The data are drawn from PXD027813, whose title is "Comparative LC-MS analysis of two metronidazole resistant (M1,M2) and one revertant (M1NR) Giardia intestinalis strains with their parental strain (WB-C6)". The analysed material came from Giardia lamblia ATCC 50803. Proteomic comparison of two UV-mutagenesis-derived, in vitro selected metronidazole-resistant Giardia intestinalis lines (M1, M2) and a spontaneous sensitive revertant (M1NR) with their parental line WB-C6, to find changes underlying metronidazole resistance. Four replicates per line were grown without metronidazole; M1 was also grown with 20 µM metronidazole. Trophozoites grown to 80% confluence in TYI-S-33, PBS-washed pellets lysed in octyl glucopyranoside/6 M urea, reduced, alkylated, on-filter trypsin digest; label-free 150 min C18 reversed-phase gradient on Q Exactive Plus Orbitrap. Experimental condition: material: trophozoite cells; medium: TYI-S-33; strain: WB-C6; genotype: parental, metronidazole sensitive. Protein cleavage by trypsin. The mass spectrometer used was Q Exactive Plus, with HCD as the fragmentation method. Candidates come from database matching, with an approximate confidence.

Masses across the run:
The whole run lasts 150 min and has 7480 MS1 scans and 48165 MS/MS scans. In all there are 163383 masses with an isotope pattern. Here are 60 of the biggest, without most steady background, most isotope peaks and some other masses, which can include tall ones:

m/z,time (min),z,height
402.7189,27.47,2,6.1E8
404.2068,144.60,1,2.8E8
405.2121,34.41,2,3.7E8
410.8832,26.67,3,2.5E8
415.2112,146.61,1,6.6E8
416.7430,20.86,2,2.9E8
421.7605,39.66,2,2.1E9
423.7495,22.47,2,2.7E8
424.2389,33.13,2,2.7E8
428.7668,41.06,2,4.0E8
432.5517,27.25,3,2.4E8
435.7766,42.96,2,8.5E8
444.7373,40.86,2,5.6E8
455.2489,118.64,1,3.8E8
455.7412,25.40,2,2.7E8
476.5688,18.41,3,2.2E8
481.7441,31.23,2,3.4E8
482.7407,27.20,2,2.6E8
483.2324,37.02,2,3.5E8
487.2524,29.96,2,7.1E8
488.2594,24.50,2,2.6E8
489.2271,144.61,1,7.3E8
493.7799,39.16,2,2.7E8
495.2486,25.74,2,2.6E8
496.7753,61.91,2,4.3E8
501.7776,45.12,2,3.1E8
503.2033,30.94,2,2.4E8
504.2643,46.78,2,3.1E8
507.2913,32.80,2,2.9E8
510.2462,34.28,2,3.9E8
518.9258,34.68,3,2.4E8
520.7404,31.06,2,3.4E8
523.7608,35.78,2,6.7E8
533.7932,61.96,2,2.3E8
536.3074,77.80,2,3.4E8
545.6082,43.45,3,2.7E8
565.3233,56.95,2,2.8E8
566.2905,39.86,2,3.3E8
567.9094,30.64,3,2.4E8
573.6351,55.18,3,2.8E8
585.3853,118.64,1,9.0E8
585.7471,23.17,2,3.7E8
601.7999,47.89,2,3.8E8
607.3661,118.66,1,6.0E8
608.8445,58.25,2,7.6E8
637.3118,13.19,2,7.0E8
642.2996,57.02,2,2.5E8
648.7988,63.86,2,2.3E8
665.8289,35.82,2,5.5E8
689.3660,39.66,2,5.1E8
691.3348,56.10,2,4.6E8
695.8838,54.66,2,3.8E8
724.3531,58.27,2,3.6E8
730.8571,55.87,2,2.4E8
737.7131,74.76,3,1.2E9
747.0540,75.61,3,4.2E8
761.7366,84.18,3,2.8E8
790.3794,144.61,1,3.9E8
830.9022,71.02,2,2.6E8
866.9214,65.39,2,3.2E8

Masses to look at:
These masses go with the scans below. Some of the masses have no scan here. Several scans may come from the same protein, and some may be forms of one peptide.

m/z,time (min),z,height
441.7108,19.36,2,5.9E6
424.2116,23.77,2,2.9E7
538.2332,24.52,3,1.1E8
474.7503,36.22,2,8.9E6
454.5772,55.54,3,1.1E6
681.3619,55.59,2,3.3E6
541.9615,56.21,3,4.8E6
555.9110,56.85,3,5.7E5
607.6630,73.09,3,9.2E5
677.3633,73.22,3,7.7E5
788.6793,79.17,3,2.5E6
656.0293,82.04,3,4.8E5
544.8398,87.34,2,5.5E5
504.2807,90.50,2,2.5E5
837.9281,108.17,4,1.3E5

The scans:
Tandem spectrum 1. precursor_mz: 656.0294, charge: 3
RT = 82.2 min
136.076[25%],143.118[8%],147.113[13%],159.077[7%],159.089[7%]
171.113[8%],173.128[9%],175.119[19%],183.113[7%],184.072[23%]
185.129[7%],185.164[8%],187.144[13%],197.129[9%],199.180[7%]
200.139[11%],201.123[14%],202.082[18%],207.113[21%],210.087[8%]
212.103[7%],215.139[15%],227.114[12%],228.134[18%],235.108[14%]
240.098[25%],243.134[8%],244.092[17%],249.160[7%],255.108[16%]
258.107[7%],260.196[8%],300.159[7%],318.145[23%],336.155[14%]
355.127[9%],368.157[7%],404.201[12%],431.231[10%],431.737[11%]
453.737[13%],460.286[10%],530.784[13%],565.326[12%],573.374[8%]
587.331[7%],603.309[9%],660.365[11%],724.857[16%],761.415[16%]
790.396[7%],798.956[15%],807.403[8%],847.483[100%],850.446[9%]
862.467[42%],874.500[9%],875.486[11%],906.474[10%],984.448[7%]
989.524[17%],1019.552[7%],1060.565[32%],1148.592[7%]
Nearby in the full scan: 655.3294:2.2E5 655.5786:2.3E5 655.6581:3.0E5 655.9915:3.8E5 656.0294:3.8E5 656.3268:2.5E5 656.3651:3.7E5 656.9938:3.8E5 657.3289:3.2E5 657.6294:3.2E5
Assignment: GGSAPGLVRPDDVTAILTAR
ID confidence: 90%
Protein: Uncharacterized protein (GL50803_0093002, A8BHX3)
Labelled peaks: y1 +R = 175.119, y4 +LTA = 460.286, y5 +I = 573.374, y15(2+) = 798.956, y16(2+) +P = 847.483, b3 +GGS = 202.082, b3-H2O = 184.072, b4-H2O = 255.108, b11-H2O = 989.524

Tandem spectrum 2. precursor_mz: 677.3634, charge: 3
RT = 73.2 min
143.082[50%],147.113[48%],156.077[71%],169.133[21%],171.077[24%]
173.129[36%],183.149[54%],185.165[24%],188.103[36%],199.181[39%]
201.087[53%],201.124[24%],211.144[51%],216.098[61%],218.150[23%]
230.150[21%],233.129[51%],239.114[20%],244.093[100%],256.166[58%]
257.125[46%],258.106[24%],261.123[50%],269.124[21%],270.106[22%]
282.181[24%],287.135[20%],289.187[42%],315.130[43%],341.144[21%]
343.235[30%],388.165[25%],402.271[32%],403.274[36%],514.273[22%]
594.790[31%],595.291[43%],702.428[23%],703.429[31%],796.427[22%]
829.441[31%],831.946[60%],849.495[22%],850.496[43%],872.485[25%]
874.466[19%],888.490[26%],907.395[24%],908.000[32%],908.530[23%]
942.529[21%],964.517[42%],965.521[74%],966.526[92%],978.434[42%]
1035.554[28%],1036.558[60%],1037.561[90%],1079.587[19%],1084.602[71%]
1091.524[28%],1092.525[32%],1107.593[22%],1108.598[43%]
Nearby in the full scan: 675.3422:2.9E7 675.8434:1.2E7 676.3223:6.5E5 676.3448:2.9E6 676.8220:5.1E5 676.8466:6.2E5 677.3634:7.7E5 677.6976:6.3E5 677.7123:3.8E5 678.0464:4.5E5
Assignment: NTADTTLTKPLADLVNSQK
ID confidence: 90%
Protein: Uncharacterized protein (GL50803_0093002, A8BHX3)
Labelled peaks: y1 +K = 147.113, y8 = 874.466, y10 +PL = 1084.602, y16(2+) = 872.485, y17(2+) +A = 908.000, b2 +NT = 216.098, b3 +A = 287.135, b3-H2O = 269.124, b3-NH3 = 270.106, a2 = 188.103

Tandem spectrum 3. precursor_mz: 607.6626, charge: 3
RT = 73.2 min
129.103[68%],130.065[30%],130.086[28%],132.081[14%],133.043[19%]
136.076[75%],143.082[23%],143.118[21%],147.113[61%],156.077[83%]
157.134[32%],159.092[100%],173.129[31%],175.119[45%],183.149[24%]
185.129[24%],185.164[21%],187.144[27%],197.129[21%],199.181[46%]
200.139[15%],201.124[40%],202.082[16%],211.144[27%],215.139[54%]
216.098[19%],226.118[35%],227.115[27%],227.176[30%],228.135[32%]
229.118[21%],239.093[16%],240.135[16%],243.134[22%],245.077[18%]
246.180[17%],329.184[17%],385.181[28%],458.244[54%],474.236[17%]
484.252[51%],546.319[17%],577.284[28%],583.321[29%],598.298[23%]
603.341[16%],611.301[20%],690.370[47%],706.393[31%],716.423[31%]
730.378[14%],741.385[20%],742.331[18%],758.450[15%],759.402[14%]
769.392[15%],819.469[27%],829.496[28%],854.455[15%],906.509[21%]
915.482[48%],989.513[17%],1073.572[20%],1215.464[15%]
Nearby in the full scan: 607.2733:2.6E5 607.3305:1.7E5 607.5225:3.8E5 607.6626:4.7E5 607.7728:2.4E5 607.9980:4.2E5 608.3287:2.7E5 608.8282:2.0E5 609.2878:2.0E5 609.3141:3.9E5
Assignment: LGHIDLGLSPQISDEVK
ID confidence: 99%
Protein: Uncharacterized protein (GL50803_0093002, A8BHX3)
Labelled peaks: y1 +K = 147.113, y2 +V = 246.180, y5 +SDE = 577.284, y6 +I = 690.370, y8 +PQ = 915.482, y8(2+) = 458.244, y16(2+) = 854.455, b7 = 706.393, b8 +L = 819.469, b9 +S = 906.509, y1-H2O = 129.103, y1-NH3 = 130.086, a2 = 143.118, internal QIS = 329.184

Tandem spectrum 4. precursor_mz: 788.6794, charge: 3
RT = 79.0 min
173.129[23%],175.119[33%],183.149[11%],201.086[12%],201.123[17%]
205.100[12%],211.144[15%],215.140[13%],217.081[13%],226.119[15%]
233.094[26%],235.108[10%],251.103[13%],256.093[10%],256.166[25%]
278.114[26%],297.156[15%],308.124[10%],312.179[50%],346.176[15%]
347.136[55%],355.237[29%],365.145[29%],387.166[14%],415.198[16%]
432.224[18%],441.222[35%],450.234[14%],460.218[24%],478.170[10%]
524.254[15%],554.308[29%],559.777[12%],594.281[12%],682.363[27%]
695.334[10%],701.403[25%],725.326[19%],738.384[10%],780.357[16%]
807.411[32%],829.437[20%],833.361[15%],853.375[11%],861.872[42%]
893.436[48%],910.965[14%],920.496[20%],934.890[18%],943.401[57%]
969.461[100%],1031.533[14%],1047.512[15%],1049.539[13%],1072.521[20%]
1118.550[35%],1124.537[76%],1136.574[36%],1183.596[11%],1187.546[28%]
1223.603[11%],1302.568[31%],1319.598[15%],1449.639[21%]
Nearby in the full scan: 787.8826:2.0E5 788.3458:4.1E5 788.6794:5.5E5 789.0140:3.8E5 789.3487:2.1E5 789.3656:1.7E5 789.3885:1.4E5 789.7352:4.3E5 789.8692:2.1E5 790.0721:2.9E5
Assignment: GGYSIYGSEFDDENFQLEHR picked at isotope +1
ID confidence: 99%
Protein: Peptidyl-prolyl cis-trans isomerase (GL50803_0017000, A8BJP8)
Labelled peaks: y1 +R = 175.119, y2 +H = 312.179, y3 +E = 441.222, y4 +L = 554.308, y5 +Q = 682.363, y6 +F = 829.437, y8 +EN = 1072.521, y9 +D = 1187.546, y9(2+) = 594.281, y10 +D = 1302.568, y11 +F = 1449.639, y11(2+) = 725.326, y13(2+) +SE = 833.361, y14(2+) +G = 861.872, y15(2+) +Y = 943.401, b3 +GGY = 278.114, b4 +S = 365.145, y15-NH3(2+) = 934.890, b4-H2O = 347.136, b5-H2O = 460.218, internal SI-CO = 173.129, internal SI = 201.123, internal SE = 217.081, internal YS-H2O = 233.094, internal YS = 251.103, internal GYS = 308.124

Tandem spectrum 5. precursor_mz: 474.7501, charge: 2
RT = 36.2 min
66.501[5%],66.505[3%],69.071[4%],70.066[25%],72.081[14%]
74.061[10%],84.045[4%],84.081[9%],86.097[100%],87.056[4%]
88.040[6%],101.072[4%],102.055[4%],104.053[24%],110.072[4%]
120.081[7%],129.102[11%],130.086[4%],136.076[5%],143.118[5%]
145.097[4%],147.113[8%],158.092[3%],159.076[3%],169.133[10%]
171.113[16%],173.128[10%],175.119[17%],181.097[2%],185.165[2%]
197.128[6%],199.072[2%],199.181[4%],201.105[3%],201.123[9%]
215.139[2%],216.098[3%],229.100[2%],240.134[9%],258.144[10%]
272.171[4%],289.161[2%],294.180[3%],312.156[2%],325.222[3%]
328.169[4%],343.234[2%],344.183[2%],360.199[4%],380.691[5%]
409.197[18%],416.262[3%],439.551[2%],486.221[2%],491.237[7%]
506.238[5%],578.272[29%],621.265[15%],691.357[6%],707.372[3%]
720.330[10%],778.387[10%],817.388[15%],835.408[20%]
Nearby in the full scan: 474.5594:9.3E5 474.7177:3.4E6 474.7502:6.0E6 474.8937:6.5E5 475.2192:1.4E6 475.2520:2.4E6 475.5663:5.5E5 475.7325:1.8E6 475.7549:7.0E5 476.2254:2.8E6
Assignment: IGSLSMANR
ID confidence: 99%
Protein: Peptidyl-prolyl cis-trans isomerase (GL50803_0017000, A8BJP8)
Labelled peaks: y1 +R = 175.119, y2 +N = 289.161, y3 +A = 360.199, y4 +M = 491.237, y5 +S = 578.272, y6 +L = 691.357, y7 +S = 778.387, y8 +G = 835.408, b2 +IG = 171.113, b3 +S = 258.144, y1-NH3 = 158.092, y7-H2O(2+) = 380.691, b3-H2O = 240.134, a2 = 143.118, internal SL-CO = 173.128, internal SL = 201.123, imm(L/I) = 86.097, imm(N) = 87.056, imm(M) = 104.053
Likely also present: MPVDMAER, charge 2, m/z 474.72; its peaks: b2 = 229.100, b3 = 328.169, y4 = 506.238, y5 = 621.265, y6 = 720.330, y7 = 817.388

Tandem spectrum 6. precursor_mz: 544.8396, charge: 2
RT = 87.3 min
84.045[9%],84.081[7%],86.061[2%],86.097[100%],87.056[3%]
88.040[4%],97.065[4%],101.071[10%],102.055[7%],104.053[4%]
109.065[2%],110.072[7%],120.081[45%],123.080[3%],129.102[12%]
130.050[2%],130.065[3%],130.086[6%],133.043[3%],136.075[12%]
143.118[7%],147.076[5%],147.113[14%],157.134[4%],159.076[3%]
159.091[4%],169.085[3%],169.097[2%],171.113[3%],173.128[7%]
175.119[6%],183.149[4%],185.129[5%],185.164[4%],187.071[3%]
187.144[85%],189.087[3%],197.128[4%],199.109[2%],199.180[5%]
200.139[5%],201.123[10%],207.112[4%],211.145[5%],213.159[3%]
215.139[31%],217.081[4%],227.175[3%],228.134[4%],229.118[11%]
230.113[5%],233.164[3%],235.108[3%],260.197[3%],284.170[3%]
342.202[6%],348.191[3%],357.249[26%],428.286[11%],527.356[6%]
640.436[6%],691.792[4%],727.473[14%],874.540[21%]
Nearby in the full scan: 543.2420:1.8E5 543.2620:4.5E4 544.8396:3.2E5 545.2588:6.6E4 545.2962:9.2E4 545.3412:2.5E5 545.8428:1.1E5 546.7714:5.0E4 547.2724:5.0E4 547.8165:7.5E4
Assignment: TLFSLVAPLK
ID confidence: 99%
Protein: Uncharacterized protein (GL50803_0093002, A8BHX3)
Labelled peaks: y1 +K = 147.113, y2 +L = 260.197, y3 +P = 357.249, y4 +A = 428.286, y5 +V = 527.356, y6 +L = 640.436, y7 +S = 727.473, y8 +F = 874.540, b2 +TL = 215.139, y1-H2O = 129.102, y1-NH3 = 130.086, b2-H2O = 197.128, a2 = 187.144, internal VA-CO = 143.118, internal AP = 169.097, internal VA = 171.113, internal SL-CO = 173.128, internal PL-CO = 183.149, internal LV-CO = 185.164, internal SL = 201.123, internal FS-CO = 207.112, internal PL = 211.145, internal LV = 213.159, internal FS = 235.108, internal LFS = 348.191, imm(K-NH3) = 84.081, imm(L/I) = 86.097, imm(F) = 120.081

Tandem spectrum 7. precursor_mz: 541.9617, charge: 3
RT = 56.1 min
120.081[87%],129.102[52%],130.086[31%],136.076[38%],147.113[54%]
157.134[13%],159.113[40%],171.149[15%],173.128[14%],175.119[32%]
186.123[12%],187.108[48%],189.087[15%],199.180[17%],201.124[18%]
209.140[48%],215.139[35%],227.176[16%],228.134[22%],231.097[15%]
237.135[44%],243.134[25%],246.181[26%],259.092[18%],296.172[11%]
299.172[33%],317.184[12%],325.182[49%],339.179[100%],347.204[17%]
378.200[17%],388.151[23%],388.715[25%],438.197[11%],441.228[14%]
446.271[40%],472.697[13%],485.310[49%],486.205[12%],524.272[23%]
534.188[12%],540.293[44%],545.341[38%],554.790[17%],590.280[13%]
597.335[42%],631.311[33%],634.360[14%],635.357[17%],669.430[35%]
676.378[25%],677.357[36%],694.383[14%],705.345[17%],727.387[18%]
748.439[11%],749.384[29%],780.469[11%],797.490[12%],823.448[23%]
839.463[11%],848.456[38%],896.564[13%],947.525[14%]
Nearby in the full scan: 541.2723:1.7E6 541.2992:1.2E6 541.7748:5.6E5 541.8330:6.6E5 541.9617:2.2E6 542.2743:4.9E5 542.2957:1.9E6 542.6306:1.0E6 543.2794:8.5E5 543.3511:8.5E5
Assignment: HVVFGHVVDGMTVVK
ID confidence: 99%
Protein: Peptidyl-prolyl cis-trans isomerase (GL50803_0017000, A8BJP8)
Labelled peaks: y1 +K = 147.113, y2 +V = 246.181, y3(2+) +V = 173.128, y6 +GMT = 634.360, y7 +D = 749.384, y8 +V = 848.456, y9 +V = 947.525, b2 +HV = 237.135, b5 +VFG = 540.293, b6 +H = 677.357, b6(2+) = 339.179, b7(2+) +V = 388.715, b10(2+) +VDG = 524.272, y1-H2O = 129.102, y1-NH3 = 130.086, y4-NH3(2+) = 215.139, b12-H2O(2+) = 631.311, a2 = 209.140, internal TV = 201.124, internal VFGH = 441.228, imm(F) = 120.081

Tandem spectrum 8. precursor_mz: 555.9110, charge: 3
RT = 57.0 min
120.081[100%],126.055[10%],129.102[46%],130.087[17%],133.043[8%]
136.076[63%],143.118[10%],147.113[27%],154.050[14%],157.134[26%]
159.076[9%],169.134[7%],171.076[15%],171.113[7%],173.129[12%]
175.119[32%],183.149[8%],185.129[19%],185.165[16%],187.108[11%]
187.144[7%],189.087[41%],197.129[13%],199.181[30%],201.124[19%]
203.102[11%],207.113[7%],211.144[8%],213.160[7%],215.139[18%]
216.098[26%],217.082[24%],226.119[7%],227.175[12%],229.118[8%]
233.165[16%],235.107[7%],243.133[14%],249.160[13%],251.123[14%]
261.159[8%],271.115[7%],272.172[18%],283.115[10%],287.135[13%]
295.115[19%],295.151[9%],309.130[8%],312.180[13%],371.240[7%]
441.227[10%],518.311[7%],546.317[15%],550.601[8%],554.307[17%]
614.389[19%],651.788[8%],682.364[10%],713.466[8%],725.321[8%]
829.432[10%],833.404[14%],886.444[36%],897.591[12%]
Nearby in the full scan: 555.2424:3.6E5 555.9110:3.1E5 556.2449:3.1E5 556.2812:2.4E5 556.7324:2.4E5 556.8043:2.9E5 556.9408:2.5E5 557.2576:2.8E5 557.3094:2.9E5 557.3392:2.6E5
Assignment: SEFDDENFQLEHR
ID confidence: 99%
Protein: Peptidyl-prolyl cis-trans isomerase (GL50803_0017000, A8BJP8)
Labelled peaks: y1 +R = 175.119, y2 +H = 312.180, y3 +E = 441.227, y4 +L = 554.307, y5 +Q = 682.364, y6 +F = 829.432, y10(2+) = 651.788, y11(2+) +F = 725.321, b2 +SE = 217.082, y2-NH3 = 295.151, a2 = 189.087, imm(F) = 120.081

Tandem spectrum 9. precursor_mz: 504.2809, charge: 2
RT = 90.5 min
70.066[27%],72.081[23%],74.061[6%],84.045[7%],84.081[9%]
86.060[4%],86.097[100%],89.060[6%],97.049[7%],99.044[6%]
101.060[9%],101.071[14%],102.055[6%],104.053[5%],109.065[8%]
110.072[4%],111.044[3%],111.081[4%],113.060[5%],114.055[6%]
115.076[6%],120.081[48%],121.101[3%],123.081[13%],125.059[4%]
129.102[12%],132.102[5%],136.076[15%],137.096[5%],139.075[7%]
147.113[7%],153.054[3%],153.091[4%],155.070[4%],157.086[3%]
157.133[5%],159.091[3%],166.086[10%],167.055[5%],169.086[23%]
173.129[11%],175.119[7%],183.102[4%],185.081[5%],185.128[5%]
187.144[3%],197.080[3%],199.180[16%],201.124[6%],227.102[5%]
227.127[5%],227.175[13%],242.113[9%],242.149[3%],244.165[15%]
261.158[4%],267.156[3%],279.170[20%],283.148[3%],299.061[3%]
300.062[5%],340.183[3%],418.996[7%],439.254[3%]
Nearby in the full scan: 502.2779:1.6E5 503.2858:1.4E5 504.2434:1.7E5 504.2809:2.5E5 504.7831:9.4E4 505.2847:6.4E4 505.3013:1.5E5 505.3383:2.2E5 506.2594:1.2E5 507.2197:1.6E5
Assignment: [Acetyl]-AQLFYVPK
ID confidence: 85%
Protein: Uncharacterized protein (GL50803_0013274, A0A644FBL9)
Labelled peaks: y1 +K = 147.113, y2 +P = 244.165, b1 +[Acetyl]-A = 114.055, b2 +Q = 242.113, y1-H2O = 129.102, a1 = 86.060, internal QL = 242.149, internal LF = 261.158, imm(P) = 70.066, imm(V) = 72.081, imm(Q-NH3) = 84.045, imm(K-NH3) = 84.081, imm(L/I) = 86.097, imm(Q) = 101.071, imm(F) = 120.081, imm(Y) = 136.076

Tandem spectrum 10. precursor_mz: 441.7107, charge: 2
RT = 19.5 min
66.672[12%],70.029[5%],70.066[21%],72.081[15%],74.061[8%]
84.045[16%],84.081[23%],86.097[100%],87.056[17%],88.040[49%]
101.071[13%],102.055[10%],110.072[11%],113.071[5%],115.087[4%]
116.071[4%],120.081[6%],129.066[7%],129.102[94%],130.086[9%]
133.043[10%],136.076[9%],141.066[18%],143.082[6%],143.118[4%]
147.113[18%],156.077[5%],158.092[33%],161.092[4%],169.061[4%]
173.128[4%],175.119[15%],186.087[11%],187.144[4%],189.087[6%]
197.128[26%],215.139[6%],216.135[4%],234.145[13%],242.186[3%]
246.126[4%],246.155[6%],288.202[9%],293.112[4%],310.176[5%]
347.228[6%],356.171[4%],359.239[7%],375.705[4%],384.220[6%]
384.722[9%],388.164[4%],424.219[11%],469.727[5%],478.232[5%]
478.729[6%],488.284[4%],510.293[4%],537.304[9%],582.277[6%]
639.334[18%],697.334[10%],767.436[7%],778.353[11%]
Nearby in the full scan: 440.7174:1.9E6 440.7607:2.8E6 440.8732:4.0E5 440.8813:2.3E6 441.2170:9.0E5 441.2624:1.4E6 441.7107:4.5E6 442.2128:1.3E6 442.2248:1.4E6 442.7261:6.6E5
Assignment: GGAC[Carbamidomethyl]AGYVK
ID confidence: 55%
Protein: Variant-specific surface protein (GSB_151885, V6U213), if the peptide is right
Labelled peaks: y1 +K = 147.113, y5 = 537.304, y6 +C[Carbamidomethyl] = 697.334, b3 +GGA = 186.087, y1-H2O = 129.102, y1-NH3 = 130.086, a2 = 87.056, a3 = 158.092, imm(V) = 72.081, imm(K-NH3) = 84.081, imm(C(cam)) = 133.043, imm(Y) = 136.076

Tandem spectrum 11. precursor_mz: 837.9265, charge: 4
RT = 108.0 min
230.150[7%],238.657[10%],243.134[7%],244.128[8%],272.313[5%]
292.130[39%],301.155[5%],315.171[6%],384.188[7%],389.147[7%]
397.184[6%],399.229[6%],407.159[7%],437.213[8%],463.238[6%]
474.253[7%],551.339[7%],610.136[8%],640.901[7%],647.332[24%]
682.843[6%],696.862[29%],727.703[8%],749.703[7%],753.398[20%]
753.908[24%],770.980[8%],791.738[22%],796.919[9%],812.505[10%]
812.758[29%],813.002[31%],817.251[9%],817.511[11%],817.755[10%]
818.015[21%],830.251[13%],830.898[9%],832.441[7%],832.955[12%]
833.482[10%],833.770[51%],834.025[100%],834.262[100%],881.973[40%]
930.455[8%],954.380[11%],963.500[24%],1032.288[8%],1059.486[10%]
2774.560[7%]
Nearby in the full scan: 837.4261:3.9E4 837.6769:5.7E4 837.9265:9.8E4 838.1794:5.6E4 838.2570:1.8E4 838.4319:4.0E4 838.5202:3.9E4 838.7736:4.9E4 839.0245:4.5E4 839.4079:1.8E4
Assignment: KDPQDRPLEDVVISAVYVTKPDPYTLDSW picked at isotope +2
ID confidence: 90%
Protein: Peptidyl-prolyl cis-trans isomerase (GL50803_0017000, A8BJP8)
Labelled peaks: y2 +SW = 292.130, y3 +D = 407.159, b2 +KD = 244.128, b11(2+) = 647.332, b12(2+) +V = 696.862, b13(2+) +I = 753.398, b14(2+) +S = 796.919, b15(2+) +A = 832.441, b16(2+) +V = 881.973, b17(2+) +Y = 963.500, y3-H2O = 389.147

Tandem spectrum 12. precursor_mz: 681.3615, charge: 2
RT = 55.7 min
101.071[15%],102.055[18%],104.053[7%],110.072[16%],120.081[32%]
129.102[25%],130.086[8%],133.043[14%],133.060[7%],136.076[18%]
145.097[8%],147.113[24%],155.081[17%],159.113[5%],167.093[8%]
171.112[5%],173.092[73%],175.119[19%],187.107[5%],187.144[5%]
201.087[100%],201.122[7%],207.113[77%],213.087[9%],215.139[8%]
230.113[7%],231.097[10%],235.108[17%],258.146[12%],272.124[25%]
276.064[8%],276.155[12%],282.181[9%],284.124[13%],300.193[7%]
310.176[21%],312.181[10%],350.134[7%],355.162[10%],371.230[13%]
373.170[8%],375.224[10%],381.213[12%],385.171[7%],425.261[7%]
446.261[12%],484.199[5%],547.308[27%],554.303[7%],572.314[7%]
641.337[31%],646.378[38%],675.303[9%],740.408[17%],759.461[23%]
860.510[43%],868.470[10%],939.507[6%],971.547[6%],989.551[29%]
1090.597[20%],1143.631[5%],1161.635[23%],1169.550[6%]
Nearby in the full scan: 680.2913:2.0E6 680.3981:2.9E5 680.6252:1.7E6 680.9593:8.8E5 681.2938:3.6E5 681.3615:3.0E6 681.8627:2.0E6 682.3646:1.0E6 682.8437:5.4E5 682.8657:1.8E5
Assignment: AEATETIVTAVEK
ID confidence: 99%
Protein: Dynein light chain LC4 (GL50803_0027308, A0A644EXS6)
Labelled peaks: y1 +K = 147.113, y2 +E = 276.155, y3 +V = 375.224, y4 +A = 446.261, y5 +T = 547.308, y6 +V = 646.378, y7 +I = 759.461, y8 +T = 860.510, y9 +E = 989.551, y10 +T = 1090.597, y11 +A = 1161.635, b2 +AE = 201.087, b3 +A = 272.124, b4 +T = 373.170, y1-H2O = 129.102, y1-NH3 = 130.086, y2-H2O = 258.146, y7-H2O(2+) = 371.230, y9-H2O = 971.547, y11-H2O = 1143.631, y11-H2O(2+) = 572.314, b4-H2O = 355.162, b5-H2O = 484.199, a2 = 173.092, internal AV = 171.112, internal TI-CO = 187.144, internal VT = 201.122, internal TE-H2O = 213.087, internal TI = 215.139, internal TE = 231.097, imm(E) = 102.055

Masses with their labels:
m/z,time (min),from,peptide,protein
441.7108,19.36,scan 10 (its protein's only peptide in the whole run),GGAC[Carbamidomethyl]AGYVK (uncertain),"Variant-specific surface protein (V6U213), if the peptide is right (rests on one peptide)"
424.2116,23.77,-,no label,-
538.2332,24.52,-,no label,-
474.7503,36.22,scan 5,IGSLSMANR,Peptidyl-prolyl cis-trans isomerase (A8BJP8)
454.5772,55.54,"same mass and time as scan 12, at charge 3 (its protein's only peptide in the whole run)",AEATETIVTAVEK,Dynein light chain LC4 (A0A644EXS6) (rests on one peptide)
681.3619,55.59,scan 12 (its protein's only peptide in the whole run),AEATETIVTAVEK,Dynein light chain LC4 (A0A644EXS6) (rests on one peptide)
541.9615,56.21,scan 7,HVVFGHVVDGMTVVK,Peptidyl-prolyl cis-trans isomerase (A8BJP8)
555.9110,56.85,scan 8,SEFDDENFQLEHR,Peptidyl-prolyl cis-trans isomerase (A8BJP8)
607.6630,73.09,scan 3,LGHIDLGLSPQISDEVK,Uncharacterized protein (A8BHX3)
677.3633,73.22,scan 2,NTADTTLTKPLADLVNSQK,Uncharacterized protein (A8BHX3)
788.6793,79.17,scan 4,GGYSIYGSEFDDENFQLEHR picked at isotope +1,Peptidyl-prolyl cis-trans isomerase (A8BJP8)
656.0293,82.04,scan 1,GGSAPGLVRPDDVTAILTAR,Uncharacterized protein (A8BHX3)
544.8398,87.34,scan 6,TLFSLVAPLK,Uncharacterized protein (A8BHX3)
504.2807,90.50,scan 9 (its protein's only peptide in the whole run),[Acetyl]-AQLFYVPK,Uncharacterized protein (A0A644FBL9) (rests on one peptide)
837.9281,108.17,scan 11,KDPQDRPLEDVVISAVYVTKPDPYTLDSW picked at isotope +2,Peptidyl-prolyl cis-trans isomerase (A8BJP8)

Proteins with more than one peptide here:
- Scans 1, 2, 3 and 6: 4 peptides of Uncharacterized protein (GL50803_0093002, A8BHX3). These scans cover residues 41-57, 691-709, 812-831 and 1944-1953 of its 2430 residues.
- Scans 4, 5, 7, 8 and 11: 5 peptides of Peptidyl-prolyl cis-trans isomerase (GL50803_0017000, A8BJP8). These scans cover residues 91-119, 142-156 and 163-191 of its 191 residues.